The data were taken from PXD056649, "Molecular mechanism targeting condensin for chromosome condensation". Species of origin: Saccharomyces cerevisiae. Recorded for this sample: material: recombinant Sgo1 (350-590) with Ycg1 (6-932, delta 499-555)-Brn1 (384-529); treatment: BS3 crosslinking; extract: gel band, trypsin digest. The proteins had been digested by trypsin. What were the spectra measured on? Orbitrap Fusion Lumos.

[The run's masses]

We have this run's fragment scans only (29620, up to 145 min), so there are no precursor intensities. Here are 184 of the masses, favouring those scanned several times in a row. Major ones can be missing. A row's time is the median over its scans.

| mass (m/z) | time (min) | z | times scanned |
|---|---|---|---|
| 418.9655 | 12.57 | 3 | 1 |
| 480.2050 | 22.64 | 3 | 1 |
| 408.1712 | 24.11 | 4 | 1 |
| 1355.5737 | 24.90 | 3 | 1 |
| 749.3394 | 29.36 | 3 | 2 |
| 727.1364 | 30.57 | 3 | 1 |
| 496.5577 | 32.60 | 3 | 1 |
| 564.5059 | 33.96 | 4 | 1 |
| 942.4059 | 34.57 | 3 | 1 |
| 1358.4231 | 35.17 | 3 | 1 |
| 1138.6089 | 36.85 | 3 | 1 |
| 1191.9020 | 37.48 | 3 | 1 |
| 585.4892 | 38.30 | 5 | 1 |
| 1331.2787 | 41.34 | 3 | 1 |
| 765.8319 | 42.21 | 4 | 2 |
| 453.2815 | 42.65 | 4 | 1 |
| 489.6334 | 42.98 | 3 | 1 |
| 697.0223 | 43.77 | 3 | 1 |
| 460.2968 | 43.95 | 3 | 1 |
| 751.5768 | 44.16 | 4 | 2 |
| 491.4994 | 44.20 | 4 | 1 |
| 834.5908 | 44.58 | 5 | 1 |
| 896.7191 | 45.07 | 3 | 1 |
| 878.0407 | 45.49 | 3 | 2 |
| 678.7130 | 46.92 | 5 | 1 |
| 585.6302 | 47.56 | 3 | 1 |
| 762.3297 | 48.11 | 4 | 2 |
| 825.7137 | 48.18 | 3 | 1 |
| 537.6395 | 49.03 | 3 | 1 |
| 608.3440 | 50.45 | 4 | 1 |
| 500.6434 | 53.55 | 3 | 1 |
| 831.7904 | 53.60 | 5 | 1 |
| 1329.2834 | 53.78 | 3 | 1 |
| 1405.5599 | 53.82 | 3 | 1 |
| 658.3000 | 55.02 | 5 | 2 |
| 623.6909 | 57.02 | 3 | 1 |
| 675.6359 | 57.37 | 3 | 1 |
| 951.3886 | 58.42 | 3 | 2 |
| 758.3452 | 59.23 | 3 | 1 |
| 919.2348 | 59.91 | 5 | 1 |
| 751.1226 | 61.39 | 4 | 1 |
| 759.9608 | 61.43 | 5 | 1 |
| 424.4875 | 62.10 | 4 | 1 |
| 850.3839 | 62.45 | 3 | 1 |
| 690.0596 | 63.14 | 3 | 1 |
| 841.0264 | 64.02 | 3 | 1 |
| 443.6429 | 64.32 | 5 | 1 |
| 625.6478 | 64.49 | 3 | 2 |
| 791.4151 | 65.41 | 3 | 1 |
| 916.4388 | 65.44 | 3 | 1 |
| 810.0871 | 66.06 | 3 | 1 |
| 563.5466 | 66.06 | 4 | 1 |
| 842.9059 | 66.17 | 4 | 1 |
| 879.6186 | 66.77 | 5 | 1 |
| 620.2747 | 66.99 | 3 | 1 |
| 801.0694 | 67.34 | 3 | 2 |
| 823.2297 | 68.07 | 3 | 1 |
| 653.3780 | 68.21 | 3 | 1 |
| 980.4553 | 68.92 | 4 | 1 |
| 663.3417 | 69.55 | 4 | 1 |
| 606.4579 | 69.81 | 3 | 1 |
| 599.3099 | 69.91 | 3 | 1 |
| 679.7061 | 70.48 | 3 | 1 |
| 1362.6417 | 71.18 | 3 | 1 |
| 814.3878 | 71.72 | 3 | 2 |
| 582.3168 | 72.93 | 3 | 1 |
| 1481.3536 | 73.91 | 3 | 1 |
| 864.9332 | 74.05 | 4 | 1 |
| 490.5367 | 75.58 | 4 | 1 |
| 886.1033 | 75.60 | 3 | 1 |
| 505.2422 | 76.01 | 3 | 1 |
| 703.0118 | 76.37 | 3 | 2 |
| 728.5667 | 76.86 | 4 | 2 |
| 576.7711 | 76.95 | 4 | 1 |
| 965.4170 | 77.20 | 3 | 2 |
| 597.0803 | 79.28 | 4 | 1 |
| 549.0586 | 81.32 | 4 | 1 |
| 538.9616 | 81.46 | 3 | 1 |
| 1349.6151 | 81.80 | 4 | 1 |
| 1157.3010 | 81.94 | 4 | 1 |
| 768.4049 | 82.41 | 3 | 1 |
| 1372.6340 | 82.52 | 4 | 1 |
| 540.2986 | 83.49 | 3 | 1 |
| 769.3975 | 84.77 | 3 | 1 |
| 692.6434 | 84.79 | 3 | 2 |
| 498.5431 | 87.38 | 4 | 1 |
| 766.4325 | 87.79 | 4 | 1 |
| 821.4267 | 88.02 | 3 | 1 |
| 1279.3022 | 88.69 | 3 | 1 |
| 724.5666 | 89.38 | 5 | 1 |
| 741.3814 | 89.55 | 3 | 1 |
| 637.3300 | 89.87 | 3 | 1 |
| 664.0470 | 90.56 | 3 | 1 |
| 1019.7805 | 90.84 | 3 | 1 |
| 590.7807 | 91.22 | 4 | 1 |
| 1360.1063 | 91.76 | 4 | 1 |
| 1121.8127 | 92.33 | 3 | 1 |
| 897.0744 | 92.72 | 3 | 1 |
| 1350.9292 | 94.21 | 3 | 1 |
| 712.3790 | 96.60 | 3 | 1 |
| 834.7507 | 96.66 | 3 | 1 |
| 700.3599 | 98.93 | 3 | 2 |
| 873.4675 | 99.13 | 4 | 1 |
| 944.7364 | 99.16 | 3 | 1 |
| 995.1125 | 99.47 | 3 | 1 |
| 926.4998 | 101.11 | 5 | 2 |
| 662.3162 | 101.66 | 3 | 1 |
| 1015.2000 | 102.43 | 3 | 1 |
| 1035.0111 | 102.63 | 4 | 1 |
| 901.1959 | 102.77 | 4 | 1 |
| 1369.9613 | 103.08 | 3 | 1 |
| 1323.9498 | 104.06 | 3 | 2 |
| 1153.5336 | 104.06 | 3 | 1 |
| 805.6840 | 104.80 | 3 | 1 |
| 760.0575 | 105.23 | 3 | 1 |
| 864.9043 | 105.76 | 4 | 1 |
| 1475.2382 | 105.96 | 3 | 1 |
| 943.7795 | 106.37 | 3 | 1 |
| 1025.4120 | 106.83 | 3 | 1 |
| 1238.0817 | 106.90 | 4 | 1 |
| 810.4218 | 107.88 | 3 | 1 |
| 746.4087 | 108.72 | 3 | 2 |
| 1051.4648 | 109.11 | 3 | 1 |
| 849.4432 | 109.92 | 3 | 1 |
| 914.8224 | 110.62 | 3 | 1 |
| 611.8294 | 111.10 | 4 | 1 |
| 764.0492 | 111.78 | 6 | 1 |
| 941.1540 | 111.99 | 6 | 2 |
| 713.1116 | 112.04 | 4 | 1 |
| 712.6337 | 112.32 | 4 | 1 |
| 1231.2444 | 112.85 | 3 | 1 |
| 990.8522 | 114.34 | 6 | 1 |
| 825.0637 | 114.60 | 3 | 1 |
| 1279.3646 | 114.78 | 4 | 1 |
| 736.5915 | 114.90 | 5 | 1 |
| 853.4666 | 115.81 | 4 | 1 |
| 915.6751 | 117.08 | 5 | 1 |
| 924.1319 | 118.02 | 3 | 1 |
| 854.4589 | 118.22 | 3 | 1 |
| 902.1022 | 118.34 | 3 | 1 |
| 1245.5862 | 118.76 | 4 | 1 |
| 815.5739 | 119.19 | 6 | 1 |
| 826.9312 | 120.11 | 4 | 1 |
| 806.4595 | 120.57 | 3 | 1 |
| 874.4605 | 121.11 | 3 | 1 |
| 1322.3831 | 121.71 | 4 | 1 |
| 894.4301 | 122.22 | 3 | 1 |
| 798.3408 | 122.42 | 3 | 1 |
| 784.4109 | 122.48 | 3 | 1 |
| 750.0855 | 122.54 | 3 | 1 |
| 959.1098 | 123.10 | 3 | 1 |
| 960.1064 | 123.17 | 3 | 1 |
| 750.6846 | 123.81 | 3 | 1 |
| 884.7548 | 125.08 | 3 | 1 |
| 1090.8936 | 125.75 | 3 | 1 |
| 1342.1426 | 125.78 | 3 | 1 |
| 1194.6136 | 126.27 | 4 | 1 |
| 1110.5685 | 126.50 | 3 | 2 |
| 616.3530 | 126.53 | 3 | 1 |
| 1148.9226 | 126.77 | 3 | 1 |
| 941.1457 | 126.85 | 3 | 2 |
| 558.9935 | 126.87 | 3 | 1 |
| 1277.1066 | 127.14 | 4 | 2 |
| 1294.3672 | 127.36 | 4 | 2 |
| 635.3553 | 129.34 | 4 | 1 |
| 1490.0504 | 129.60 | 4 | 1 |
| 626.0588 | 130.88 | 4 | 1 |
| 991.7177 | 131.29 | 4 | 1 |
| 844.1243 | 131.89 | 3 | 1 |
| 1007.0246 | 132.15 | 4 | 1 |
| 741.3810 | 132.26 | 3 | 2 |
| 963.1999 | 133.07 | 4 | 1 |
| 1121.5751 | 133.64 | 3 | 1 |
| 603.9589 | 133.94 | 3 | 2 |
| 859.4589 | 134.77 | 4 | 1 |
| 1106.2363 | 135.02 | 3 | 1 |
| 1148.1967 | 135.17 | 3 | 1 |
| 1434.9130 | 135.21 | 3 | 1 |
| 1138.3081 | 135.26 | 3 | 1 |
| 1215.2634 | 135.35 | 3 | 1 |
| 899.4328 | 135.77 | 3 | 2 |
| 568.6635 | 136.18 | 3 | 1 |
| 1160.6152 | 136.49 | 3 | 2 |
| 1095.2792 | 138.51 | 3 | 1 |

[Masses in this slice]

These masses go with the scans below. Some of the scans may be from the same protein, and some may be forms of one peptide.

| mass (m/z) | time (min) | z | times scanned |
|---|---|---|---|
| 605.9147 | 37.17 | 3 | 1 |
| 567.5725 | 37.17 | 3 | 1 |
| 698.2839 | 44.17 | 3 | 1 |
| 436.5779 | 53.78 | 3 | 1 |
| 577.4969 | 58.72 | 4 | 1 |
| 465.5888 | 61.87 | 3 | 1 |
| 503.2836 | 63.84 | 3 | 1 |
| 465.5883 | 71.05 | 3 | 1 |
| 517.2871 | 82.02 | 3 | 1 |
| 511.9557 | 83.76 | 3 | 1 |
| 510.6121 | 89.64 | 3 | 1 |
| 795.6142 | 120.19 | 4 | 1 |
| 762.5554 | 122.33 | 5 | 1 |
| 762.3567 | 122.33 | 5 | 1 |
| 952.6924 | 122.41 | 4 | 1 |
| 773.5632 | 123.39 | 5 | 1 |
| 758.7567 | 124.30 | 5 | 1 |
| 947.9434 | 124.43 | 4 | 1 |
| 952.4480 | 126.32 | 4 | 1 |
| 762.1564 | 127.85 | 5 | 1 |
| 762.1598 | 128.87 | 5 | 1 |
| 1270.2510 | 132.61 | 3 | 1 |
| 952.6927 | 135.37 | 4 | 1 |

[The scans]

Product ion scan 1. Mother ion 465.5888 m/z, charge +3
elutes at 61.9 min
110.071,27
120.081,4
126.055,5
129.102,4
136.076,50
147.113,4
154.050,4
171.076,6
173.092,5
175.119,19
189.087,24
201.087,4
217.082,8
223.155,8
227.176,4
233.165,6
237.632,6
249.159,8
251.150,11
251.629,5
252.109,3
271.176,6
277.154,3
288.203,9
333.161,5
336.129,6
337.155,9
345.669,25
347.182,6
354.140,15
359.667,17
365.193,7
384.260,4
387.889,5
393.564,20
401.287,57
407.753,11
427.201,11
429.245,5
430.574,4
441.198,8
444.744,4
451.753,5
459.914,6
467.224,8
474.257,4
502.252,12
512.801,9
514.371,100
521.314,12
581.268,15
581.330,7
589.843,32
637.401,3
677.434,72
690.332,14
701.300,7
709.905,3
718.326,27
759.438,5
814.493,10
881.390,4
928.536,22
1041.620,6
Fragment assignments: 110.071 -> imm H; 136.076 -> imm Y; 175.119 -> y_1; 189.087 -> a_2; 217.082 -> b_2; 223.155 -> int(HL-CO); 227.176 -> int(IL); 249.159 -> int(YI-CO); 251.150 -> int(HL); 252.109 -> int(NH); 271.176 -> y_2-NH3; 277.154 -> int(YI); 288.203 -> y_2; 336.129 -> b_3-H2O; 354.140 -> b_3; 359.667 -> b_6²⁺; 365.193 -> int(HLN); 384.260 -> y_3-NH3; 393.564 -> y_9³⁺; 401.287 -> y_3; 407.753 -> y_6²⁺; 441.198 -> b_7²⁺; 459.914 -> precursor-NH3³⁺; 467.224 -> b_4; 502.252 -> int(HLNH); 512.801 -> y_8-NH3²⁺; 514.371 -> y_4; 521.314 -> y_8²⁺; 581.268 -> b_5; 581.330 -> y_9-NH3²⁺; 589.843 -> y_9²⁺; 677.434 -> y_5; 690.332 -> a_6; 701.300 -> b_6-NH3; 718.326 -> b_6; 814.493 -> y_6; 881.390 -> b_7; 928.536 -> y_7; 1041.620 -> y_8
ID: SEHLNHYILLR (very high, 99%)
Protein: Condensin complex subunit 3 (YCG1, Q06680)

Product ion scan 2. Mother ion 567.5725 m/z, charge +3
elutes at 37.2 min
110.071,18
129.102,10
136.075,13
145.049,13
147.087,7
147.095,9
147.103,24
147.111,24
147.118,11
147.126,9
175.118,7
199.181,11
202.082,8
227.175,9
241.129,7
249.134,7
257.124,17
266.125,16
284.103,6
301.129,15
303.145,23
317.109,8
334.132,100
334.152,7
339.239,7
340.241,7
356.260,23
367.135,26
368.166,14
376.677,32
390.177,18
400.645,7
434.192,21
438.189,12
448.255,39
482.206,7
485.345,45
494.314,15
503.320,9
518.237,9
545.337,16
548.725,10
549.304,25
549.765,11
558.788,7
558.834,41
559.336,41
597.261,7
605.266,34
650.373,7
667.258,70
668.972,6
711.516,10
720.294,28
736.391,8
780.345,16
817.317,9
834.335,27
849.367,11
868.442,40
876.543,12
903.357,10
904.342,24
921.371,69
Fragment assignments: 110.071 -> imm H; 136.075 -> imm Y; 202.082 -> int(SN); 301.129 -> b_2; 303.145 -> y_2; 317.109 -> int(SND); 334.132 -> b_5²⁺; 367.135 -> int(HND); 390.177 -> y_3; 434.192 -> b_7²⁺; 438.189 -> b_3; 482.206 -> b_8-H2O²⁺; 518.237 -> y_4; 548.725 -> b_9²⁺; 605.266 -> y_5; 667.258 -> b_5; 720.294 -> y_6; 780.345 -> b_6; 817.317 -> y_7-NH3; 834.335 -> y_7; 849.367 -> b_7-H2O; 903.357 -> y_8-H2O; 904.342 -> y_8-NH3; 921.371 -> y_8
ID: YHHNDISNDSQSHF (very high, 99%)
Protein: Condensin complex subunit 3 (YCG1, Q06680)

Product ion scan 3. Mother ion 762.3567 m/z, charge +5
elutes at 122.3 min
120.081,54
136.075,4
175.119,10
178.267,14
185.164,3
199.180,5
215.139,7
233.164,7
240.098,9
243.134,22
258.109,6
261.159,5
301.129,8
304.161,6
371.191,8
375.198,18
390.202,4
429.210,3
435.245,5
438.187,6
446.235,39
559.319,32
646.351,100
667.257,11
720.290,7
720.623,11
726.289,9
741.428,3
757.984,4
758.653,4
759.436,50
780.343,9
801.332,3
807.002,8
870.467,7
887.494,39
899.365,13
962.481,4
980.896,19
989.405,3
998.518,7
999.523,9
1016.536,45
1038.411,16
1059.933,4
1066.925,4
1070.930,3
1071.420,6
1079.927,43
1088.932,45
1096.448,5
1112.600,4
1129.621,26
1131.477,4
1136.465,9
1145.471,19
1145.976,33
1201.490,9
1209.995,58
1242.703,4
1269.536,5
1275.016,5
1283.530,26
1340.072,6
Relative to scan 2, the neutral mass is about 2107.05 Da heavier. The peaks in common include that scan's b_2, b_3, b_5 and b_6.
Fragment assignments: 120.081 -> imm F; 136.075 -> imm Y; 175.119 -> y_1; 215.139 -> int(TL); 233.164 -> int(FI-CO); 240.098 -> int(EQ-H2O); 243.134 -> int(LE); 258.109 -> int(EQ); 261.159 -> int(FI); 301.129 -> b_2; 304.161 -> y_2; 371.191 -> int(IEQ); 375.198 -> y_3; 390.202 -> int(LEF); 429.210 -> y_4-NH3; 435.245 -> y_8-H2O²⁺; 438.187 -> b_3; 446.235 -> y_4; 559.319 -> y_5; 646.351 -> y_6; 667.257 -> b_5; 726.289 -> b_18³⁺; 741.428 -> y_7-H2O; 759.436 -> y_7; 780.343 -> b_6; 807.002 -> b_20³⁺; 870.467 -> y_8-NH3; 887.494 -> y_8; 899.365 -> b_15²⁺; 980.896 -> b_16²⁺; 998.518 -> y_9-H2O; 1016.536 -> y_9; 1038.411 -> b_17²⁺; 1079.927 -> b_18-H2O²⁺; 1088.932 -> b_18²⁺; 1096.448 -> b_9; 1112.600 -> y_10-NH3; 1129.621 -> y_10; 1136.465 -> b_19-H2O²⁺; 1145.471 -> b_19²⁺; 1145.976 -> b_19²⁺ M+1; 1201.490 -> b_20-NH3²⁺; 1209.995 -> b_20²⁺; 1242.703 -> y_11; 1275.016 -> b_21-NH3²⁺; 1283.530 -> b_21²⁺; 1340.072 -> b_22²⁺
ID: YHHNDISNDSQSHFDYN[+0.9840]TLEFIIEQLSIAAER (very high, 98%)
Protein: Condensin complex subunit 3 (YCG1, Q06680)

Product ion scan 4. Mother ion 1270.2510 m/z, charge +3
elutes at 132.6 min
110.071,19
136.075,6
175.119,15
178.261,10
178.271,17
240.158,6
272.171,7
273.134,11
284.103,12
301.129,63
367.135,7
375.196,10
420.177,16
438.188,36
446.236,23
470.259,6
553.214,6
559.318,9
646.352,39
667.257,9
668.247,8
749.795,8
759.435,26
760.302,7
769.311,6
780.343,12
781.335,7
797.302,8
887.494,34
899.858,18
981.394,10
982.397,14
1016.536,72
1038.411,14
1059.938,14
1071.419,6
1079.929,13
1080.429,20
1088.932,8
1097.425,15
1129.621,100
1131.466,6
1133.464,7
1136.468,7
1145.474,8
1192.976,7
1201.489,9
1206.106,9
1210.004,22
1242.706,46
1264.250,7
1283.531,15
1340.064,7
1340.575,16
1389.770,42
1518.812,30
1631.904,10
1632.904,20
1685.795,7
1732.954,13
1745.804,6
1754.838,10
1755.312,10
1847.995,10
Fragment assignments: 110.071 -> imm H; 136.075 -> imm Y; 175.119 -> y_1; 273.134 -> a_2; 301.129 -> b_2; 375.196 -> y_3; 420.177 -> b_3-H2O; 438.188 -> b_3; 446.236 -> y_4; 553.214 -> b_4; 559.318 -> y_5; 646.352 -> y_6; 668.247 -> b_5; 759.435 -> y_7; 760.302 -> b_13-NH3²⁺; 781.335 -> b_6; 887.494 -> y_8; 899.858 -> b_15²⁺; 981.394 -> b_16²⁺; 982.397 -> b_8; 1016.536 -> y_9; 1038.411 -> b_17²⁺; 1079.929 -> b_18-H2O²⁺; 1080.429 -> b_18-NH3²⁺; 1088.932 -> b_18²⁺; 1097.425 -> b_9; 1129.621 -> y_10; 1136.468 -> b_19-H2O²⁺; 1145.474 -> b_19²⁺; 1201.489 -> b_20-NH3²⁺; 1210.004 -> b_20²⁺; 1242.706 -> y_11; 1264.250 -> precursor-NH3³⁺; 1283.531 -> b_21²⁺; 1340.064 -> b_22²⁺; 1340.575 -> b_22²⁺ M+1; 1389.770 -> y_12; 1518.812 -> y_13; 1631.904 -> y_14; 1632.904 -> y_14 M+1; 1685.795 -> y_29²⁺; 1732.954 -> y_15; 1745.804 -> y_30-NH3²⁺
ID: YHHN[+0.9840]DISNDSQSHFDYNTLEFIIEQLSIAAER picked at isotope +1 (high, 90%)
Protein: Condensin complex subunit 3 (YCG1, Q06680)

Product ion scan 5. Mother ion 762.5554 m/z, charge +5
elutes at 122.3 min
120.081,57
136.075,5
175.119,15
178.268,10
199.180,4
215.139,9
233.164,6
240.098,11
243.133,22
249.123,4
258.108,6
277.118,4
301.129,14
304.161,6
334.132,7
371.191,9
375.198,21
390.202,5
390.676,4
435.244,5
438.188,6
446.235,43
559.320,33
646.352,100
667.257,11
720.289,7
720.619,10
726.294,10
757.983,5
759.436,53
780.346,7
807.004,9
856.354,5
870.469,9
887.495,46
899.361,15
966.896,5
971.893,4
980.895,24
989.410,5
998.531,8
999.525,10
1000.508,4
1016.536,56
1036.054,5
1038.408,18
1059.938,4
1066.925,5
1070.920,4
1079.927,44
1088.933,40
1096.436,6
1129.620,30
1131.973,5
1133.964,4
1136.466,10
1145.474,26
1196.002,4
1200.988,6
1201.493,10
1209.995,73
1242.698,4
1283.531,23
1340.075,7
Fragment assignments: 120.081 -> imm F; 136.075 -> imm Y; 175.119 -> y_1; 215.139 -> int(TL); 240.098 -> int(EQ-H2O); 243.133 -> int(LE); 249.123 -> int(EF-CO); 258.108 -> int(EQ); 277.118 -> int(EF); 301.129 -> b_2; 304.161 -> y_2; 334.132 -> b_5²⁺; 371.191 -> int(IEQ); 375.198 -> y_3; 390.202 -> int(LEF); 390.676 -> b_6²⁺; 435.244 -> y_8-H2O²⁺; 438.188 -> b_3; 446.235 -> y_4; 559.320 -> y_5; 646.352 -> y_6; 667.257 -> b_5; 726.294 -> b_18³⁺; 759.436 -> y_7; 780.346 -> b_6; 807.004 -> b_20³⁺; 870.469 -> y_8-NH3; 887.495 -> y_8; 899.361 -> b_15²⁺; 971.893 -> b_16-H2O²⁺; 980.895 -> b_16²⁺; 998.531 -> y_9-H2O; 1016.536 -> y_9; 1038.408 -> b_17²⁺; 1079.927 -> b_18-H2O²⁺; 1088.933 -> b_18²⁺; 1096.436 -> b_9; 1129.620 -> y_10; 1136.466 -> b_19-H2O²⁺; 1145.474 -> b_19²⁺; 1200.988 -> b_20-H2O²⁺; 1201.493 -> b_20-NH3²⁺; 1209.995 -> b_20²⁺; 1242.698 -> y_11; 1283.531 -> b_21²⁺; 1340.075 -> b_22²⁺
ID: YHHNDISNDSQSHFDYN[+0.9840]TLEFIIEQLSIAAER picked at isotope +1 (high, 90%)
Protein: Condensin complex subunit 3 (YCG1, Q06680)

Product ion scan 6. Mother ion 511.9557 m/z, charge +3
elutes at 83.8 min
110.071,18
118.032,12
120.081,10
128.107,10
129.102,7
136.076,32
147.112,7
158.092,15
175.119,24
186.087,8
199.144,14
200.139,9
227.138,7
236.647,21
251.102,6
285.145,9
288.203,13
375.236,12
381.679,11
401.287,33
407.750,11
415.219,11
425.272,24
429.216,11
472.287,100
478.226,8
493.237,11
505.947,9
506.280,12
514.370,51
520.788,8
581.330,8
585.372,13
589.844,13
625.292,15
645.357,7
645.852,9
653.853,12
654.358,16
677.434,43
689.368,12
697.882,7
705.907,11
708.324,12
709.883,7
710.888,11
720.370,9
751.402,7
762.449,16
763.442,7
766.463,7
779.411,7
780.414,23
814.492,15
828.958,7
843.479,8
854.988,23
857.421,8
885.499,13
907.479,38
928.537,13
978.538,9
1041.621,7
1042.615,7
Relative to scan 1, this peptide measures about 139.10 Da heavier. Shared peaks include that scan's y_3, y_4, y_5, y_6, y_6²⁺, y_7, y_8 and y_9²⁺. Shifted by that mass, divided by the ion's charge: scan 1's b_3 to 493.237 (b_4 here), b_5 to 720.370 (b_6 here), b_6 to 857.421 (b_7 here), b_6²⁺ to 429.216 (b_7²⁺ here).
Fragment assignments: 110.071 -> imm H; 136.076 -> imm Y; 158.092 -> y_1-NH3; 175.119 -> y_1; 199.144 -> a_2; 227.138 -> b_2; 288.203 -> y_2; 401.287 -> y_3; 407.750 -> y_6²⁺; 429.216 -> b_7²⁺; 493.237 -> b_4; 505.947 -> precursor-H2O³⁺; 506.280 -> precursor-NH3³⁺; 514.370 -> y_4; 581.330 -> y_9-NH3²⁺; 589.844 -> y_9²⁺; 645.357 -> y_10-H2O²⁺; 645.852 -> y_10-NH3²⁺; 654.358 -> y_10²⁺; 677.434 -> y_5; 689.368 -> y_11-NH3²⁺; 697.882 -> y_11²⁺; 720.370 -> b_6; 814.492 -> y_6; 857.421 -> b_7; 928.537 -> y_7; 1041.621 -> y_8; 1042.615 -> y_8 M+1
ID: [+26.0157]-LSEHLNHYILLR (high, 85%); or anything else (very low, 15%)
Protein: Condensin complex subunit 3 (YCG1, Q06680)

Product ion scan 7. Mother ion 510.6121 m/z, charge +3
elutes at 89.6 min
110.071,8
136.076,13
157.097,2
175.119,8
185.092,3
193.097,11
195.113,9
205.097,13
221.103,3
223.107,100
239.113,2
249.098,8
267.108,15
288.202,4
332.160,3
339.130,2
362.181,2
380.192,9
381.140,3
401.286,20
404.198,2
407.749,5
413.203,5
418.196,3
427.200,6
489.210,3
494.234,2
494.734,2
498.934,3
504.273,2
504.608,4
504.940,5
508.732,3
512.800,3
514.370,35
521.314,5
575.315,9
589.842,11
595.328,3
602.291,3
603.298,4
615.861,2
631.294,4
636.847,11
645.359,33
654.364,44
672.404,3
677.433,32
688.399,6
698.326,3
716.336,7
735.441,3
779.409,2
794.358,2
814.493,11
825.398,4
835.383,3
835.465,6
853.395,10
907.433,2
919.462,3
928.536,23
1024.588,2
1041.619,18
Fragment assignments: no assignments
ID: not identified

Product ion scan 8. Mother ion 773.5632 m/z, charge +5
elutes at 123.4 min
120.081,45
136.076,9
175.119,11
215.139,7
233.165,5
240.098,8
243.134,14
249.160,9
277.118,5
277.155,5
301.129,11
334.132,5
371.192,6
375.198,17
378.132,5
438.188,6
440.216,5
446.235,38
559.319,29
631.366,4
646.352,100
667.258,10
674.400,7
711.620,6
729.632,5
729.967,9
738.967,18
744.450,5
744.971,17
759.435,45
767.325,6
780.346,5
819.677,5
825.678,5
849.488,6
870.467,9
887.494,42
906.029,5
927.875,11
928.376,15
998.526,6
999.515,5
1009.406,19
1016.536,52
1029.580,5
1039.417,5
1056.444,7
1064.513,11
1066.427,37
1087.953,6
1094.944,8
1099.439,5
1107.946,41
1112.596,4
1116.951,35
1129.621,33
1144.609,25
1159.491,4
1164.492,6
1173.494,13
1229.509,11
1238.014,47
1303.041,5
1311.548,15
Fragment assignments: 120.081 -> imm F; 136.076 -> imm Y; 175.119 -> y_1; 215.139 -> int(TL); 243.134 -> int(LE); 277.118 -> int(EF); 301.129 -> b_2; 334.132 -> b_5²⁺; 371.192 -> int(IEQ); 375.198 -> y_3; 438.188 -> b_3; 446.235 -> y_4; 559.319 -> y_5; 646.352 -> y_6; 667.258 -> b_5; 744.971 -> b_18³⁺; 759.435 -> y_7; 780.346 -> b_6; 825.678 -> b_20³⁺; 870.467 -> y_8-NH3; 887.494 -> y_8; 927.875 -> b_15²⁺; 928.376 -> b_15²⁺ M+1; 998.526 -> y_9-H2O; 999.515 -> y_9-NH3; 1009.406 -> b_16²⁺; 1016.536 -> y_9; 1066.427 -> b_17²⁺; 1107.946 -> b_18-H2O²⁺; 1112.596 -> y_10-NH3; 1116.951 -> b_18²⁺; 1129.621 -> y_10; 1164.492 -> b_19-H2O²⁺; 1173.494 -> b_19²⁺; 1229.509 -> b_20-NH3²⁺; 1238.014 -> b_20²⁺; 1303.041 -> b_21-NH3²⁺; 1311.548 -> b_21²⁺
ID: YHHNDISND[+57.0215]SQSHFDYNTLEFIIEQLSIAAER (low, 45%); or YHHNDISNDSQSH[+57.0215]FDYNTLEFIIEQLSIAAER (very low, 15%); or anything else (low, 40%)
Protein: Condensin complex subunit 3 (YCG1, Q06680), if the peptide is right

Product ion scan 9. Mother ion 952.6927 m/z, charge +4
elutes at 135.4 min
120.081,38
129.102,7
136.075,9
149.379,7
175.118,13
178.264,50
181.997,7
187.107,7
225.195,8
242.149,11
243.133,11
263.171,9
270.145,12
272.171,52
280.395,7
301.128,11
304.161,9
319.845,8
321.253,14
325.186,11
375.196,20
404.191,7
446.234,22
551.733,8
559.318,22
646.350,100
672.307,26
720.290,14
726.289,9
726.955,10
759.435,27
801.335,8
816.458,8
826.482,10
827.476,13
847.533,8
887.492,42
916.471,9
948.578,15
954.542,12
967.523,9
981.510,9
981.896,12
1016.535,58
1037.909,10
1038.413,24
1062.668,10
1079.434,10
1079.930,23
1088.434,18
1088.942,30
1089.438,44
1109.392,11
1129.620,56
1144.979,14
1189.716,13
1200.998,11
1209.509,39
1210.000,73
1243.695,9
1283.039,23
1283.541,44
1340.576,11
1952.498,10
Fragment assignments: 120.081 -> imm F; 136.075 -> imm Y; 175.118 -> y_1; 242.149 -> int(QL); 243.133 -> int(LE); 301.128 -> b_2; 304.161 -> y_2; 375.196 -> y_3; 446.234 -> y_4; 559.318 -> y_5; 646.350 -> y_6; 726.289 -> b_18³⁺; 759.435 -> y_7; 816.458 -> y_14²⁺; 887.492 -> y_8; 1016.535 -> y_9; 1038.413 -> b_17²⁺; 1079.930 -> b_18-H2O²⁺; 1088.942 -> b_18²⁺; 1089.438 -> b_18²⁺ M+1; 1129.620 -> y_10; 1200.998 -> b_20-H2O²⁺; 1210.000 -> b_20²⁺; 1283.541 -> b_21²⁺
ID: YHHN[+0.9840]DISNDSQSHFDYNTLEFIIEQLSIAAER (very low, 15%); or YHHNDISN[+0.9840]DSQSHFDYNTLEFIIEQLSIAAER (very low, 15%); or YHHNDISNDSQSHFDYN[+0.9840]TLEFIIEQLSIAAER (very low, 10%); or YHHNDISNDSQSHFDYNTLEFIIEQLSIAAER picked at isotope +1 (very low, 10%); or anything else (low, 50%)
Protein: Condensin complex subunit 3 (YCG1, Q06680), if the peptide is right

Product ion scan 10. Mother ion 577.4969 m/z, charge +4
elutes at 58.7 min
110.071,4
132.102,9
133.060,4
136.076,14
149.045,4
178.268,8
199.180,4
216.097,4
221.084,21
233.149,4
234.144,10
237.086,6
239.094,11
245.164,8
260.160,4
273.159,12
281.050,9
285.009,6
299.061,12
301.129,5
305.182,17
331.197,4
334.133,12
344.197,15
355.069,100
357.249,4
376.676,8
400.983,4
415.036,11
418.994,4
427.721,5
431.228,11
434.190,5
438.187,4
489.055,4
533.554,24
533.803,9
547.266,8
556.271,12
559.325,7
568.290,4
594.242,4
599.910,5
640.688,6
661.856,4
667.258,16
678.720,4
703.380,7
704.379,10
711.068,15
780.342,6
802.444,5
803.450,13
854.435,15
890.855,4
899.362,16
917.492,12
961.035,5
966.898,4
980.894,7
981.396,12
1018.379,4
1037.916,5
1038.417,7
Compared with scan 2, this peptide measures about 606.26 Da heavier. The peaks in common include scan 2's b_2, b_3, b_5, b_5²⁺, b_6 and b_7²⁺.
Fragment assignments: 110.071 -> imm H; 132.102 -> y_1; 136.076 -> imm Y; 233.149 -> y_2; 301.129 -> b_2; 334.133 -> b_5²⁺; 434.190 -> b_7²⁺; 438.187 -> b_3; 599.910 -> b_15³⁺; 667.258 -> b_5; 780.342 -> b_6; 890.855 -> b_15-NH3²⁺; 899.362 -> b_15²⁺; 980.894 -> b_16²⁺; 981.396 -> b_16²⁺ M+1; 1037.916 -> b_17²⁺; 1038.417 -> b_17²⁺ M+1
ID: YHHNDISNDSQSHFDYNTL (very high, 99%)
Protein: Condensin complex subunit 3 (YCG1, Q06680)

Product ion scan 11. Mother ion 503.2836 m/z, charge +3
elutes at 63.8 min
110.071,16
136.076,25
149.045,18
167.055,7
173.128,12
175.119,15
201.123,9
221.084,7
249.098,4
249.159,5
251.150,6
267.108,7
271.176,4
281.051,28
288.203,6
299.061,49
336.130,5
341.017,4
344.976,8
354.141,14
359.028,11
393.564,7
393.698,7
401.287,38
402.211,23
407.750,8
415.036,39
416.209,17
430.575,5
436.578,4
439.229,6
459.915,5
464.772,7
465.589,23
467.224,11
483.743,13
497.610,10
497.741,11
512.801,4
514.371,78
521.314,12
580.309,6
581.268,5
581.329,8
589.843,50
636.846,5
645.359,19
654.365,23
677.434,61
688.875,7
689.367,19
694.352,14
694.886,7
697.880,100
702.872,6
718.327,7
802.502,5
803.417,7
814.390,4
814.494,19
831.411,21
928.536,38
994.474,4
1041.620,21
Relative to scan 6, the neutral mass is about 26.02 Da lighter. Recurring here: that scan's y_5, y_6, y_6²⁺, y_7, y_8, y_9²⁺, y_10²⁺ and y_11²⁺. Moved by the same mass, divided by the ion's charge: scan 6's b_2 to 201.123, b_4 to 467.224, b_6 to 694.352, b_7 to 831.411, b_7²⁺ to 416.209.
Fragment assignments: 110.071 -> imm H; 136.076 -> imm Y; 173.128 -> a_2; 175.119 -> y_1; 201.123 -> b_2; 249.098 -> int(EH-H2O); 251.150 -> int(HL); 267.108 -> int(EH); 271.176 -> y_2-NH3; 288.203 -> y_2; 336.130 -> int(SEH-H2O); 354.141 -> int(SEH); 393.564 -> y_9³⁺; 401.287 -> y_3; 407.750 -> y_6²⁺; 416.209 -> b_7²⁺; 436.578 -> y_10³⁺; 439.229 -> a_4; 464.772 -> y_7²⁺; 465.589 -> y_11³⁺; 467.224 -> b_4; 497.610 -> precursor-NH3³⁺; 497.741 -> b_8²⁺; 512.801 -> y_8-NH3²⁺; 514.371 -> y_4; 521.314 -> y_8²⁺; 580.309 -> b_5; 581.329 -> y_9-NH3²⁺; 589.843 -> y_9²⁺; 645.359 -> y_10-H2O²⁺; 654.365 -> y_10²⁺; 677.434 -> y_5; 688.875 -> y_11-H2O²⁺; 689.367 -> y_11-NH3²⁺; 694.352 -> b_6; 697.880 -> y_11²⁺; 803.417 -> a_7; 814.390 -> b_7-NH3; 814.494 -> y_6; 831.411 -> b_7; 928.536 -> y_7; 994.474 -> b_8; 1041.620 -> y_8
ID: LSEHLNHYILLR (very high, 99%)
Protein: Condensin complex subunit 3 (YCG1, Q06680)

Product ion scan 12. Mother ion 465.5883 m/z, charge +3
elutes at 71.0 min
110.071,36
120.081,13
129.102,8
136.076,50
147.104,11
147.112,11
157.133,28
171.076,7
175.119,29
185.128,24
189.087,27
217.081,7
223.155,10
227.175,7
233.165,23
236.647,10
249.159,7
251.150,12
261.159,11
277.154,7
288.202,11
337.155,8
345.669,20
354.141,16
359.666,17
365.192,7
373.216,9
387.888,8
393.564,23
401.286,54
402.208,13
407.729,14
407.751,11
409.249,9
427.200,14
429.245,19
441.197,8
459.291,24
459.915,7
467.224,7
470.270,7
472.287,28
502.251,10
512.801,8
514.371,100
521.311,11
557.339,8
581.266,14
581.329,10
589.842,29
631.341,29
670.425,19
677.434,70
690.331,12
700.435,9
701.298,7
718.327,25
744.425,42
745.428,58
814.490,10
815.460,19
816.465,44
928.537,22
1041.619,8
The same precursor as scan 1, but 9 min later. The peaks in common include scan 1's y_5, y_6, y_6²⁺, y_7, y_8, y_8²⁺, y_9²⁺ and y_9³⁺.
Fragment assignments: 110.071 -> imm H; 136.076 -> imm Y; 175.119 -> y_1; 189.087 -> a_2; 217.081 -> b_2; 223.155 -> int(HL-CO); 227.175 -> int(IL); 249.159 -> int(YI-CO); 251.150 -> int(HL); 277.154 -> int(YI); 288.202 -> y_2; 354.141 -> b_3; 359.666 -> b_6²⁺; 365.192 -> int(HLN); 393.564 -> y_9³⁺; 401.286 -> y_3; 407.751 -> y_6²⁺; 441.197 -> b_7²⁺; 459.915 -> precursor-NH3³⁺; 467.224 -> b_4; 502.251 -> int(HLNH); 512.801 -> y_8-NH3²⁺; 514.371 -> y_4; 521.311 -> y_8²⁺; 581.266 -> b_5; 581.329 -> y_9-NH3²⁺; 589.842 -> y_9²⁺; 677.434 -> y_5; 690.331 -> a_6; 701.298 -> b_6-NH3; 718.327 -> b_6; 814.490 -> y_6; 928.537 -> y_7; 1041.619 -> y_8
ID: SEHLNHYILLR (very high, 99%)
Protein: Condensin complex subunit 3 (YCG1, Q06680)

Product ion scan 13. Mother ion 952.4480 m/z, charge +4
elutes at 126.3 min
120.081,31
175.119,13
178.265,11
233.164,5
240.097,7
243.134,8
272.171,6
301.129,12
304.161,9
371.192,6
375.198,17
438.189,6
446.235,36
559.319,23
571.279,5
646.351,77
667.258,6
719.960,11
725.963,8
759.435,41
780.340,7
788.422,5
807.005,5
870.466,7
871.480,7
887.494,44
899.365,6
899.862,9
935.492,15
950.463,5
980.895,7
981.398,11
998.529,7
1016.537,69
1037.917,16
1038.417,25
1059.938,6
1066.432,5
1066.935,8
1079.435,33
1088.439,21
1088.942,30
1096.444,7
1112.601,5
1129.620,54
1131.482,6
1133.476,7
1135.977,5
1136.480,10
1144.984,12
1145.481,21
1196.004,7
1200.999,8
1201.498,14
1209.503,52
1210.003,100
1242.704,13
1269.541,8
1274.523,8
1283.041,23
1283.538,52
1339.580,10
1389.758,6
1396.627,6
Compared with scan 3, the neutral mass is about 0.98 Da lighter. Recurring here: scan 3's y_4, y_5, y_6, y_7, y_8, y_9, y_10 and y_11. Moved by the same mass, divided by the ion's charge: scan 3's b_17²⁺ to 1037.917, b_18²⁺ to 1088.439, b_18³⁺ to 725.963, b_19²⁺ to 1144.984, b_20²⁺ to 1209.503.
Fragment assignments: 120.081 -> imm F; 175.119 -> y_1; 243.134 -> int(LE); 301.129 -> b_2; 304.161 -> y_2; 371.192 -> int(IEQ); 375.198 -> y_3; 438.189 -> b_3; 446.235 -> y_4; 559.319 -> y_5; 646.351 -> y_6; 667.258 -> b_5; 725.963 -> b_18³⁺; 759.435 -> y_7; 780.340 -> b_6; 870.466 -> y_8-NH3; 887.494 -> y_8; 899.365 -> b_15²⁺; 899.862 -> b_15²⁺ M+1; 980.895 -> b_16²⁺; 981.398 -> b_16²⁺ M+1; 998.529 -> y_9-H2O; 1016.537 -> y_9; 1037.917 -> b_17²⁺; 1038.417 -> b_17²⁺ M+1; 1088.439 -> b_18²⁺; 1088.942 -> b_18²⁺ M+1; 1096.444 -> b_9; 1112.601 -> y_10-NH3; 1129.620 -> y_10; 1135.977 -> b_19-H2O²⁺; 1136.480 -> b_19-H2O²⁺ M+1; 1144.984 -> b_19²⁺; 1145.481 -> b_19²⁺ M+1; 1200.999 -> b_20-NH3²⁺; 1201.498 -> b_20-NH3²⁺ M+1; 1209.503 -> b_20²⁺; 1210.003 -> b_20²⁺ M+1; 1242.704 -> y_11; 1274.523 -> b_21-NH3²⁺; 1283.041 -> b_21²⁺; 1283.538 -> b_21²⁺ M+1; 1339.580 -> b_22²⁺
ID: YHHNDISNDSQSHFDYNTLEFIIEQLSIAAER (very high, 99%)
Protein: Condensin complex subunit 3 (YCG1, Q06680)

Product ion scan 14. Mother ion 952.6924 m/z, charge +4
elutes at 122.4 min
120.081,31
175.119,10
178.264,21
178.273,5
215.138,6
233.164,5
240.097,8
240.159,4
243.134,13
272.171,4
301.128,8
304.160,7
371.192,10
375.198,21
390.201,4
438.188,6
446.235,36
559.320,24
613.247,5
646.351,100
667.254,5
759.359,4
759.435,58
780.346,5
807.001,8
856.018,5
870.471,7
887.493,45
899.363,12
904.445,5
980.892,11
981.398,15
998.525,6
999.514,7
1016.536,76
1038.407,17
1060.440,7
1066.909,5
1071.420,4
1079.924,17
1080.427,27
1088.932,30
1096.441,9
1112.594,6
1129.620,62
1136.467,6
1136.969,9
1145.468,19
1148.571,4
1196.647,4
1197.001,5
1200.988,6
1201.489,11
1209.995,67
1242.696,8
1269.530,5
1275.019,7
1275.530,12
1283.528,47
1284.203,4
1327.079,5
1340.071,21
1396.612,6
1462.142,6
Same neutral mass as scan 3, at another charge and at about the same time. The peaks in common include that scan's y_4, y_5, y_6, y_7, y_8, y_9, y_10 and y_11.
Fragment assignments: 120.081 -> imm F; 175.119 -> y_1; 215.138 -> int(TL); 243.134 -> int(LE); 301.128 -> b_2; 304.160 -> y_2; 371.192 -> int(IEQ); 375.198 -> y_3; 390.201 -> int(LEF); 438.188 -> b_3; 446.235 -> y_4; 559.320 -> y_5; 646.351 -> y_6; 667.254 -> b_5; 759.435 -> y_7; 780.346 -> b_6; 807.001 -> b_20³⁺; 856.018 -> b_21³⁺; 870.471 -> y_8-NH3; 887.493 -> y_8; 899.363 -> b_15²⁺; 980.892 -> b_16²⁺; 981.398 -> b_16²⁺ M+1; 998.525 -> y_9-H2O; 999.514 -> y_9-NH3; 1016.536 -> y_9; 1038.407 -> b_17²⁺; 1079.924 -> b_18-H2O²⁺; 1080.427 -> b_18-NH3²⁺; 1088.932 -> b_18²⁺; 1096.441 -> b_9; 1112.594 -> y_10-NH3; 1129.620 -> y_10; 1136.467 -> b_19-H2O²⁺; 1136.969 -> b_19-NH3²⁺; 1145.468 -> b_19²⁺; 1200.988 -> b_20-H2O²⁺; 1201.489 -> b_20-NH3²⁺; 1209.995 -> b_20²⁺; 1242.696 -> y_11; 1275.019 -> b_21-NH3²⁺; 1275.530 -> b_21-NH3²⁺ M+1; 1283.528 -> b_21²⁺; 1340.071 -> b_22²⁺; 1396.612 -> b_23²⁺
ID: YHHNDISNDSQSHFDYN[+0.9840]TLEFIIEQLSIAAER (high, 85%); or YHHNDISNDSQ[+0.9840]SHFDYNTLEFIIEQLSIAAER (very low, 5%)
Protein: Condensin complex subunit 3 (YCG1, Q06680)

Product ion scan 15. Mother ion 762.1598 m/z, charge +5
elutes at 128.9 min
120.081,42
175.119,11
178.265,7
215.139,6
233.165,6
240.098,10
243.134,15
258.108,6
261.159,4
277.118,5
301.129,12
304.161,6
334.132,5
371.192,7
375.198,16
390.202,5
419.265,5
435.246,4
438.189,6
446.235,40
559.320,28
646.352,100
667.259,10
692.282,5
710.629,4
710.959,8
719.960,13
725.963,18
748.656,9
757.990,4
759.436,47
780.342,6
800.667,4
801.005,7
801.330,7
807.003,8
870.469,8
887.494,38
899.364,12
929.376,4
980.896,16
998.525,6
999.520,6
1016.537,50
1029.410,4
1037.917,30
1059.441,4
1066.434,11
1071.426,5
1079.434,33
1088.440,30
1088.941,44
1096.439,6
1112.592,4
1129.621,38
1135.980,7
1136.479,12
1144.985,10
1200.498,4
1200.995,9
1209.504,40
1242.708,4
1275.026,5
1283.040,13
Same neutral mass as scan 13, at another charge, but 3 min later. Shared peaks include scan 13's y_4, y_5, y_6, y_7, y_8, y_9, y_10 and y_11.
Fragment assignments: 120.081 -> imm F; 175.119 -> y_1; 215.139 -> int(TL); 233.165 -> int(FI-CO); 240.098 -> int(EQ-H2O); 243.134 -> int(LE); 258.108 -> int(EQ); 261.159 -> int(FI); 277.118 -> int(EF); 301.129 -> b_2; 304.161 -> y_2; 334.132 -> b_5²⁺; 371.192 -> int(IEQ); 375.198 -> y_3; 390.202 -> int(LEF); 435.246 -> y_8-H2O²⁺; 438.189 -> b_3; 446.235 -> y_4; 559.320 -> y_5; 646.352 -> y_6; 667.259 -> b_5; 692.282 -> b_17³⁺; 725.963 -> b_18³⁺; 759.436 -> y_7; 780.342 -> b_6; 870.469 -> y_8-NH3; 887.494 -> y_8; 899.364 -> b_15²⁺; 980.896 -> b_16²⁺; 998.525 -> y_9-H2O; 999.520 -> y_9-NH3; 1016.537 -> y_9; 1029.410 -> b_17-NH3²⁺; 1037.917 -> b_17²⁺; 1088.440 -> b_18²⁺; 1088.941 -> b_18²⁺ M+1; 1096.439 -> b_9; 1112.592 -> y_10-NH3; 1129.621 -> y_10; 1135.980 -> b_19-H2O²⁺; 1136.479 -> b_19-NH3²⁺; 1144.985 -> b_19²⁺; 1200.498 -> b_20-H2O²⁺; 1200.995 -> b_20-NH3²⁺; 1209.504 -> b_20²⁺; 1242.708 -> y_11; 1283.040 -> b_21²⁺
ID: YHHNDISNDSQSHFDYNTLEFIIEQLSIAAER (very high, 99%)
Protein: Condensin complex subunit 3 (YCG1, Q06680)

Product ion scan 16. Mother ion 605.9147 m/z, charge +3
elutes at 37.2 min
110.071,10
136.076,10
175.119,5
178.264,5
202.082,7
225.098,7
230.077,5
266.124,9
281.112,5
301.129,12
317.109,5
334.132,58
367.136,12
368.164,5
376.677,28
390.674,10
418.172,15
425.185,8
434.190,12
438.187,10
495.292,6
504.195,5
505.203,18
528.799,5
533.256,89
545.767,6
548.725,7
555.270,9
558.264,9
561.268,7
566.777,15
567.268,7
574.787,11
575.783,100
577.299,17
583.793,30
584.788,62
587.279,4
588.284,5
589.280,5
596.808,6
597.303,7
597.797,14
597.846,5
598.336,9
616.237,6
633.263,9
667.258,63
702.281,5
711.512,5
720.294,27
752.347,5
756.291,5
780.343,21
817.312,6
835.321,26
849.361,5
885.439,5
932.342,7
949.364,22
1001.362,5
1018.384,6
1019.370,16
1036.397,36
Compared with scan 2, this peptide measures about 115.03 Da heavier. The peaks in common include that scan's b_2, b_3, b_5, b_5²⁺, b_6, b_7²⁺ and b_9²⁺. Moved by the same mass: that scan's y_2 to 418.172 (y_3 here), y_3 to 505.203 (y_4 here), y_4 to 633.263 (y_5 here), y_5 to 720.294 (y_6 here), y_6 to 835.321 (y_7 here).
Fragment assignments: 110.071 -> imm H; 136.076 -> imm Y; 202.082 -> int(SN); 225.098 -> int(SH); 230.077 -> int(ND); 281.112 -> y_2; 301.129 -> b_2; 317.109 -> int(SND); 334.132 -> b_5²⁺; 367.136 -> int(HND); 390.674 -> b_6²⁺; 418.172 -> y_3; 425.185 -> b_7-H2O²⁺; 434.190 -> b_7²⁺; 438.187 -> b_3; 504.195 -> int(HHND); 505.203 -> y_4; 548.725 -> b_9²⁺; 616.237 -> y_5-NH3; 633.263 -> y_5; 667.258 -> b_5; 702.281 -> y_6-H2O; 720.294 -> y_6; 752.347 -> a_6; 780.343 -> b_6; 817.312 -> y_7-H2O; 835.321 -> y_7; 849.361 -> b_7-H2O; 932.342 -> y_8-NH3; 949.364 -> y_8; 1018.384 -> y_9-H2O; 1019.370 -> y_9-NH3; 1036.397 -> y_9
ID: YHHNDISNDSQSHFD (very high, 99%)
Protein: Condensin complex subunit 3 (YCG1, Q06680)

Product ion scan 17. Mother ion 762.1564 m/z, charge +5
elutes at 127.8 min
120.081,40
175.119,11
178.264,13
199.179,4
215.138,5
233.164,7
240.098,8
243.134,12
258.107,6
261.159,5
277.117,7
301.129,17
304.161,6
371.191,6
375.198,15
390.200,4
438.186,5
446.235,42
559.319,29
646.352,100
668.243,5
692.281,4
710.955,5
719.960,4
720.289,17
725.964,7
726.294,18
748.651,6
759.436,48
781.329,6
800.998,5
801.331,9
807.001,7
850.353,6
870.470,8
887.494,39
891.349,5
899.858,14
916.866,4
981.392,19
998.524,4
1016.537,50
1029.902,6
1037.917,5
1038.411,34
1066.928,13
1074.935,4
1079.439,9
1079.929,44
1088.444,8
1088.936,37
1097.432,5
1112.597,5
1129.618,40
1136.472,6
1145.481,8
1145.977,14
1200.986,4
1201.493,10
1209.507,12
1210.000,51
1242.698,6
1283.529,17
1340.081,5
The same precursor as scan 15. The peaks in common include that scan's y_4, y_5, y_6, y_7, y_8, y_9, y_10 and y_11.
Fragment assignments: 120.081 -> imm F; 175.119 -> y_1; 215.138 -> int(TL); 233.164 -> int(FI-CO); 240.098 -> int(EQ-H2O); 243.134 -> int(LE); 258.107 -> int(EQ); 261.159 -> int(FI); 277.117 -> int(EF); 301.129 -> b_2; 304.161 -> y_2; 371.191 -> int(IEQ); 375.198 -> y_3; 390.200 -> int(LEF); 438.186 -> b_3; 446.235 -> y_4; 559.319 -> y_5; 646.352 -> y_6; 692.281 -> b_17³⁺; 725.964 -> b_18³⁺; 759.436 -> y_7; 850.353 -> b_7-NH3; 870.470 -> y_8-NH3; 887.494 -> y_8; 998.524 -> y_9-H2O; 1016.537 -> y_9; 1037.917 -> b_17²⁺; 1079.929 -> b_18-NH3²⁺; 1088.444 -> b_18²⁺; 1112.597 -> y_10-NH3; 1129.618 -> y_10; 1136.472 -> b_19-NH3²⁺; 1200.986 -> b_20-NH3²⁺; 1201.493 -> b_20-NH3²⁺ M+1; 1209.507 -> b_20²⁺; 1242.698 -> y_11
ID: YHHNDISNDSQSHFDYNTLEFIIEQLSIAAER (very high, 99%)
Protein: Condensin complex subunit 3 (YCG1, Q06680)

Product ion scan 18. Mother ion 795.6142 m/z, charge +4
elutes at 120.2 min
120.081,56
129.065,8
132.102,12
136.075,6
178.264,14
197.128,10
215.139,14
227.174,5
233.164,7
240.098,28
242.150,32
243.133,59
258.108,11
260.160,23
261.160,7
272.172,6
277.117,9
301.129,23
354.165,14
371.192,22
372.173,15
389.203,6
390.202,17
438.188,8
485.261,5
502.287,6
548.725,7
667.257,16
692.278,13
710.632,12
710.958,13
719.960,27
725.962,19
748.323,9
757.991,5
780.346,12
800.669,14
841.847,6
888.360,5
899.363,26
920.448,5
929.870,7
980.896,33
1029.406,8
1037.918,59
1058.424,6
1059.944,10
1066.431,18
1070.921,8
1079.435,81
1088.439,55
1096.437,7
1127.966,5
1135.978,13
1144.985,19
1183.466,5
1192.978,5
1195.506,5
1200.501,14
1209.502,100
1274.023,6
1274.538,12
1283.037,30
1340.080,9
Relative to scan 17, the neutral mass is about 627.32 Da lighter. The peaks in common include scan 17's b_2, b_3, b_17²⁺, b_17³⁺, b_18²⁺, b_18³⁺ and b_20²⁺.
Fragment assignments: 120.081 -> imm F; 132.102 -> y_1; 136.075 -> imm Y; 197.128 -> int(TL-H2O); 215.139 -> int(TL); 227.174 -> int(II); 233.164 -> int(FI-CO); 240.098 -> int(EQ-H2O); 242.150 -> y_2-H2O; 243.133 -> y_2-NH3; 258.108 -> int(EQ); 260.160 -> y_2; 261.160 -> int(FI); 277.117 -> int(EF); 301.129 -> b_2; 371.192 -> y_3-H2O; 372.173 -> y_3-NH3; 389.203 -> y_3; 390.202 -> int(LEF); 438.188 -> b_3; 485.261 -> y_4-NH3; 502.287 -> y_4; 548.725 -> b_9²⁺; 667.257 -> b_5; 692.278 -> b_17³⁺; 725.962 -> b_18³⁺; 780.346 -> b_6; 841.847 -> b_14²⁺; 899.363 -> b_15²⁺; 980.896 -> b_16²⁺; 1029.406 -> b_17-NH3²⁺; 1037.918 -> b_17²⁺; 1088.439 -> b_18²⁺; 1096.437 -> b_9; 1135.978 -> b_19-H2O²⁺; 1144.985 -> b_19²⁺; 1183.466 -> b_10; 1200.501 -> b_20-H2O²⁺; 1209.502 -> b_20²⁺; 1274.023 -> b_21-H2O²⁺; 1283.037 -> b_21²⁺
ID: YHHNDISNDSQSHFDYNTLEFIIEQL (very high, 99%)
Protein: Condensin complex subunit 3 (YCG1, Q06680)

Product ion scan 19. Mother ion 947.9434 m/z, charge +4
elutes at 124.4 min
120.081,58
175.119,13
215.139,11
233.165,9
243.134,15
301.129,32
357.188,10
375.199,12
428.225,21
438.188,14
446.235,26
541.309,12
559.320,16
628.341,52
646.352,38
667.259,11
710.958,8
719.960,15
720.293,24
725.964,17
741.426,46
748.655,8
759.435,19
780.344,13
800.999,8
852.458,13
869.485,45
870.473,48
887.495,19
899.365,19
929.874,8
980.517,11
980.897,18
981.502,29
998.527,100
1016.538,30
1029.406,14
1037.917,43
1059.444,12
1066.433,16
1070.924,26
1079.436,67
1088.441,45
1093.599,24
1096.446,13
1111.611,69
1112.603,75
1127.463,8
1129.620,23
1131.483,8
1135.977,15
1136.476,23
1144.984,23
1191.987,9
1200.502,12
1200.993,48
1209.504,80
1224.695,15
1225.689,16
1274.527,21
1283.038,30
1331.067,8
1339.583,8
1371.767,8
Fragment assignments: no assignments
ID: unknown

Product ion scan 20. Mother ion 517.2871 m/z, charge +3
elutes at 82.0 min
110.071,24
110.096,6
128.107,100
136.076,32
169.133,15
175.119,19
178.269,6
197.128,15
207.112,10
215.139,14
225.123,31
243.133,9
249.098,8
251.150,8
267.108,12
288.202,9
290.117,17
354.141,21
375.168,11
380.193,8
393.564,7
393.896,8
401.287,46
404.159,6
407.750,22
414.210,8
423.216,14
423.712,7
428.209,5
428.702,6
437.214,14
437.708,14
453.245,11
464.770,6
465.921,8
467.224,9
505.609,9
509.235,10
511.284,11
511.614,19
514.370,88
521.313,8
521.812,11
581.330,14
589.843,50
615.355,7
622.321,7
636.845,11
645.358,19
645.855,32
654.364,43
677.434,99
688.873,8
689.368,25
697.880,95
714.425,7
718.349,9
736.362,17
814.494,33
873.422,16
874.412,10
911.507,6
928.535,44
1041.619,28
Relative to scan 11, the neutral mass is about 42.01 Da heavier. The peaks in common include that scan's y_7, y_7²⁺, y_8, y_8²⁺, y_9²⁺, y_9³⁺, y_10²⁺ and y_11²⁺. Shifted by that mass: that scan's b_2 to 243.133, b_4 to 509.235, b_5 to 622.321, b_6 to 736.362, b_7 to 873.422.
Fragment assignments: 110.071 -> imm H; 128.107 -> a_1; 136.076 -> imm Y; 175.119 -> y_1; 215.139 -> a_2; 225.123 -> b_2-H2O; 243.133 -> b_2; 249.098 -> int(EH-H2O); 251.150 -> int(HL); 267.108 -> int(EH); 288.202 -> y_2; 354.141 -> int(SEH); 380.193 -> int(EHL); 393.564 -> y_9³⁺; 393.896 -> y_9³⁺ M+1; 401.287 -> y_3; 407.750 -> y_6²⁺; 414.210 -> int(HYI); 428.209 -> b_7-H2O²⁺; 428.702 -> b_7-NH3²⁺; 437.214 -> b_7²⁺; 464.770 -> y_7²⁺; 467.224 -> int(SEHL); 509.235 -> b_4; 511.284 -> precursor-H2O³⁺; 511.614 -> precursor-NH3³⁺; 514.370 -> y_4; 521.313 -> y_8²⁺; 581.330 -> y_9-NH3²⁺; 589.843 -> y_9²⁺; 622.321 -> b_5; 645.358 -> y_10-H2O²⁺; 645.855 -> y_10-NH3²⁺; 654.364 -> y_10²⁺; 677.434 -> y_5; 688.873 -> y_11-H2O²⁺; 689.368 -> y_11-NH3²⁺; 697.880 -> y_11²⁺; 718.349 -> b_6-H2O; 736.362 -> b_6; 814.494 -> y_6; 873.422 -> b_7; 911.507 -> y_7-NH3; 928.535 -> y_7; 1041.619 -> y_8
ID: [+42.0106]-LSEHLNHYILLR (high, 85%); or anything else (very low, 15%)
Protein: Condensin complex subunit 3 (YCG1, Q06680)

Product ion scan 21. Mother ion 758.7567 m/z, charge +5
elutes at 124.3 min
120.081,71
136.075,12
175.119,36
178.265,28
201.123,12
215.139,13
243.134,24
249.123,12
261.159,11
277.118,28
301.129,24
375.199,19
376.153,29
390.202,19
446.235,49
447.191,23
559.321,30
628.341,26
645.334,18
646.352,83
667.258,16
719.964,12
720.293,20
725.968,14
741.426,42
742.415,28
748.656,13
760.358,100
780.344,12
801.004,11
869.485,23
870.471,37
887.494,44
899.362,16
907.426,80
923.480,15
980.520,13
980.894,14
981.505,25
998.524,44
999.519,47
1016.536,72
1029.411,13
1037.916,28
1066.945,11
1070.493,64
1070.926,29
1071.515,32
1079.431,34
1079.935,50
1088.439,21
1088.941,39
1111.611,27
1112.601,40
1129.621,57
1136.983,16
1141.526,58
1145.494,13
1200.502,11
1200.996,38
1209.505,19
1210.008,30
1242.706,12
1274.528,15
Fragment assignments: no assignments
ID: not identified

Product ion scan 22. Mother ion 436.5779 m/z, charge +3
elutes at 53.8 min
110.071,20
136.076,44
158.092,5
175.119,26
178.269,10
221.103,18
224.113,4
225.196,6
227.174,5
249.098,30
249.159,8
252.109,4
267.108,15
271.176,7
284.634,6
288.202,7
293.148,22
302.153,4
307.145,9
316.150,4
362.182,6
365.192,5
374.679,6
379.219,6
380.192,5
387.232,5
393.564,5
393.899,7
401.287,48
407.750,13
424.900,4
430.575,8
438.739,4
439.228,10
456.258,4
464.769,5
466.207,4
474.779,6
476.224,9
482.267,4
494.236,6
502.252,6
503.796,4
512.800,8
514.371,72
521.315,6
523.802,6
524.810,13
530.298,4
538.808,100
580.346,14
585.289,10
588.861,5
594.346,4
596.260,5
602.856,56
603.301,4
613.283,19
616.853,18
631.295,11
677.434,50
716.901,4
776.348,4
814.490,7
Against scan 12, this peptide measures about 87.03 Da lighter. Recurring here: scan 12's y_2, y_3, y_4, y_5, y_6, y_6²⁺, y_8²⁺ and y_9³⁺. Moved by the same mass, divided by the ion's charge: scan 12's b_3 to 267.108 (b_2 here), b_4 to 380.192 (b_3 here), b_5 to 494.236 (b_4 here), b_6 to 631.295 (b_5 here), b_6²⁺ to 316.150 (b_5²⁺ here).
Fragment assignments: 110.071 -> imm H; 136.076 -> imm Y; 158.092 -> y_1-NH3; 175.119 -> y_1; 224.113 -> int(NH-CO); 227.174 -> int(IL); 249.098 -> b_2-H2O; 252.109 -> int(NH); 267.108 -> b_2; 271.176 -> y_2-NH3; 288.202 -> y_2; 307.145 -> b_5-H2O²⁺; 316.150 -> b_5²⁺; 362.182 -> b_3-H2O; 365.192 -> int(HLN); 380.192 -> b_3; 393.564 -> y_9³⁺; 393.899 -> y_9³⁺ M+1; 401.287 -> y_3; 407.750 -> y_6²⁺; 430.575 -> precursor-H2O³⁺; 456.258 -> y_7-NH3²⁺; 464.769 -> y_7²⁺; 476.224 -> b_4-H2O; 494.236 -> b_4; 502.252 -> b_8-NH3²⁺; 512.800 -> y_8-NH3²⁺; 514.371 -> y_4; 521.315 -> y_8²⁺; 603.301 -> a_5; 613.283 -> b_5-H2O; 631.295 -> b_5; 677.434 -> y_5; 776.348 -> b_6-H2O; 814.490 -> y_6
ID: EHLNHYILLR (very high, 99%)
Protein: Condensin complex subunit 3 (YCG1, Q06680)

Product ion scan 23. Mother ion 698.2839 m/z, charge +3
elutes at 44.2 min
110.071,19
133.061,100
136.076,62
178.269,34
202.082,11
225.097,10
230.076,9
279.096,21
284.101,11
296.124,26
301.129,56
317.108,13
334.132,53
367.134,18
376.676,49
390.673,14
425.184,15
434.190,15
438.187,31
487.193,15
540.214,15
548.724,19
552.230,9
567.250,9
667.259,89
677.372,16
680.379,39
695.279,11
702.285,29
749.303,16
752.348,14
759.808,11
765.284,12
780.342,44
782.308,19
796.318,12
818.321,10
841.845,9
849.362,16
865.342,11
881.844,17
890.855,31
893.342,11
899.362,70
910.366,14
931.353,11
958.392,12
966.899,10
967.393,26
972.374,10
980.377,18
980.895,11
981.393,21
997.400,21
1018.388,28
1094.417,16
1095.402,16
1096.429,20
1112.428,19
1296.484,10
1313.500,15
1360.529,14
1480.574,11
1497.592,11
Relative to scan 10, the neutral mass is about 214.13 Da lighter. Shared peaks include that scan's b_2, b_3, b_5, b_5²⁺, b_6, b_7²⁺, b_15²⁺ and b_16²⁺.
Fragment assignments: 110.071 -> imm H; 133.061 -> y_1; 136.076 -> imm Y; 202.082 -> int(SN); 225.097 -> int(SH); 230.076 -> int(ND); 279.096 -> y_2-NH3; 296.124 -> y_2; 301.129 -> b_2; 317.108 -> int(SND); 334.132 -> b_5²⁺; 367.134 -> int(HND); 390.673 -> b_6²⁺; 425.184 -> b_7-H2O²⁺; 434.190 -> b_7²⁺; 438.187 -> b_3; 487.193 -> int(SHFD); 540.214 -> y_4-H2O; 548.724 -> b_9²⁺; 552.230 -> b_4; 667.259 -> b_5; 695.279 -> y_5; 752.348 -> a_6; 759.808 -> b_13-NH3²⁺; 765.284 -> y_6-NH3; 780.342 -> b_6; 782.308 -> y_6; 841.845 -> b_14²⁺; 849.362 -> b_7-H2O; 890.855 -> b_15-NH3²⁺; 893.342 -> y_7-NH3; 899.362 -> b_15²⁺; 910.366 -> y_7; 972.374 -> b_16-NH3²⁺; 980.377 -> y_8-NH3; 980.895 -> b_16²⁺; 981.393 -> b_16²⁺ M+1; 997.400 -> y_8; 1094.417 -> y_9-H2O; 1095.402 -> y_9-NH3; 1112.428 -> y_9; 1296.484 -> y_11-NH3; 1313.500 -> y_11
ID: YHHNDISNDSQSHFDYN (very high, 99%)
Protein: Condensin complex subunit 3 (YCG1, Q06680)

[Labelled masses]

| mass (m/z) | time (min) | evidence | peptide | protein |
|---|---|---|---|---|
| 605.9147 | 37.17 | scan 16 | YHHNDISNDSQSHFD | YCG1 |
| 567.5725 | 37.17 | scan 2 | YHHNDISNDSQSHF | YCG1 |
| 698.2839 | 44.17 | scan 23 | YHHNDISNDSQSHFDYN | YCG1 |
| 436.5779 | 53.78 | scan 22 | EHLNHYILLR | YCG1 |
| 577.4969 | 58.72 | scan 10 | YHHNDISNDSQSHFDYNTL | YCG1 |
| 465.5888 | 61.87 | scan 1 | SEHLNHYILLR | YCG1 |
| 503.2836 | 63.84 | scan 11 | LSEHLNHYILLR | YCG1 |
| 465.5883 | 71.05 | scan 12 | SEHLNHYILLR | YCG1 |
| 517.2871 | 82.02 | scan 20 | [+42.0106]-LSEHLNHYILLR | YCG1 |
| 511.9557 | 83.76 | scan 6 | [+26.0157]-LSEHLNHYILLR | YCG1 |
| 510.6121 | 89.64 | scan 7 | no label | - |
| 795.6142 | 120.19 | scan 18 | YHHNDISNDSQSHFDYNTLEFIIEQL | YCG1 |
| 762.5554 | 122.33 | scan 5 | YHHNDISNDSQSHFDYN[+0.9840]TLEFIIEQLSIAAER picked at isotope +1 | YCG1 |
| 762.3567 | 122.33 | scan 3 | YHHNDISNDSQSHFDYN[+0.9840]TLEFIIEQLSIAAER | YCG1 |
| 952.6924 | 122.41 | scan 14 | YHHNDISNDSQSHFDYN[+0.9840]TLEFIIEQLSIAAER (site uncertain) | YCG1 |
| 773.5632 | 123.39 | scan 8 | YHHNDISND[+57.0215]SQSHFDYNTLEFIIEQLSIAAER (only a guess) | YCG1, if the peptide is right |
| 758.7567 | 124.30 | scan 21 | no label | - |
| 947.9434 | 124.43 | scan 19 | no label | - |
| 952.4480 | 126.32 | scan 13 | YHHNDISNDSQSHFDYNTLEFIIEQLSIAAER | YCG1 |
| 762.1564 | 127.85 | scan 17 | YHHNDISNDSQSHFDYNTLEFIIEQLSIAAER | YCG1 |
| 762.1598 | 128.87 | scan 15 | YHHNDISNDSQSHFDYNTLEFIIEQLSIAAER | YCG1 |
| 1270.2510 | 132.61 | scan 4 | YHHN[+0.9840]DISNDSQSHFDYNTLEFIIEQLSIAAER picked at isotope +1 | YCG1 |
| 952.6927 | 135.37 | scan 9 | YHHN[+0.9840]DISNDSQSHFDYNTLEFIIEQLSIAAER (only a guess) | YCG1, if the peptide is right |

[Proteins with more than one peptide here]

- Scans 1, 2, 3, 4, 5, 6, 10, 11, 12, 13, 14, 15, 16, 17, 18, 20, 22 and 23: 9 peptides of Condensin complex subunit 3 (YCG1, Q06680). These scans cover residues 388-431 of its 1035 residues. Scans 8 and 9 may belong here too.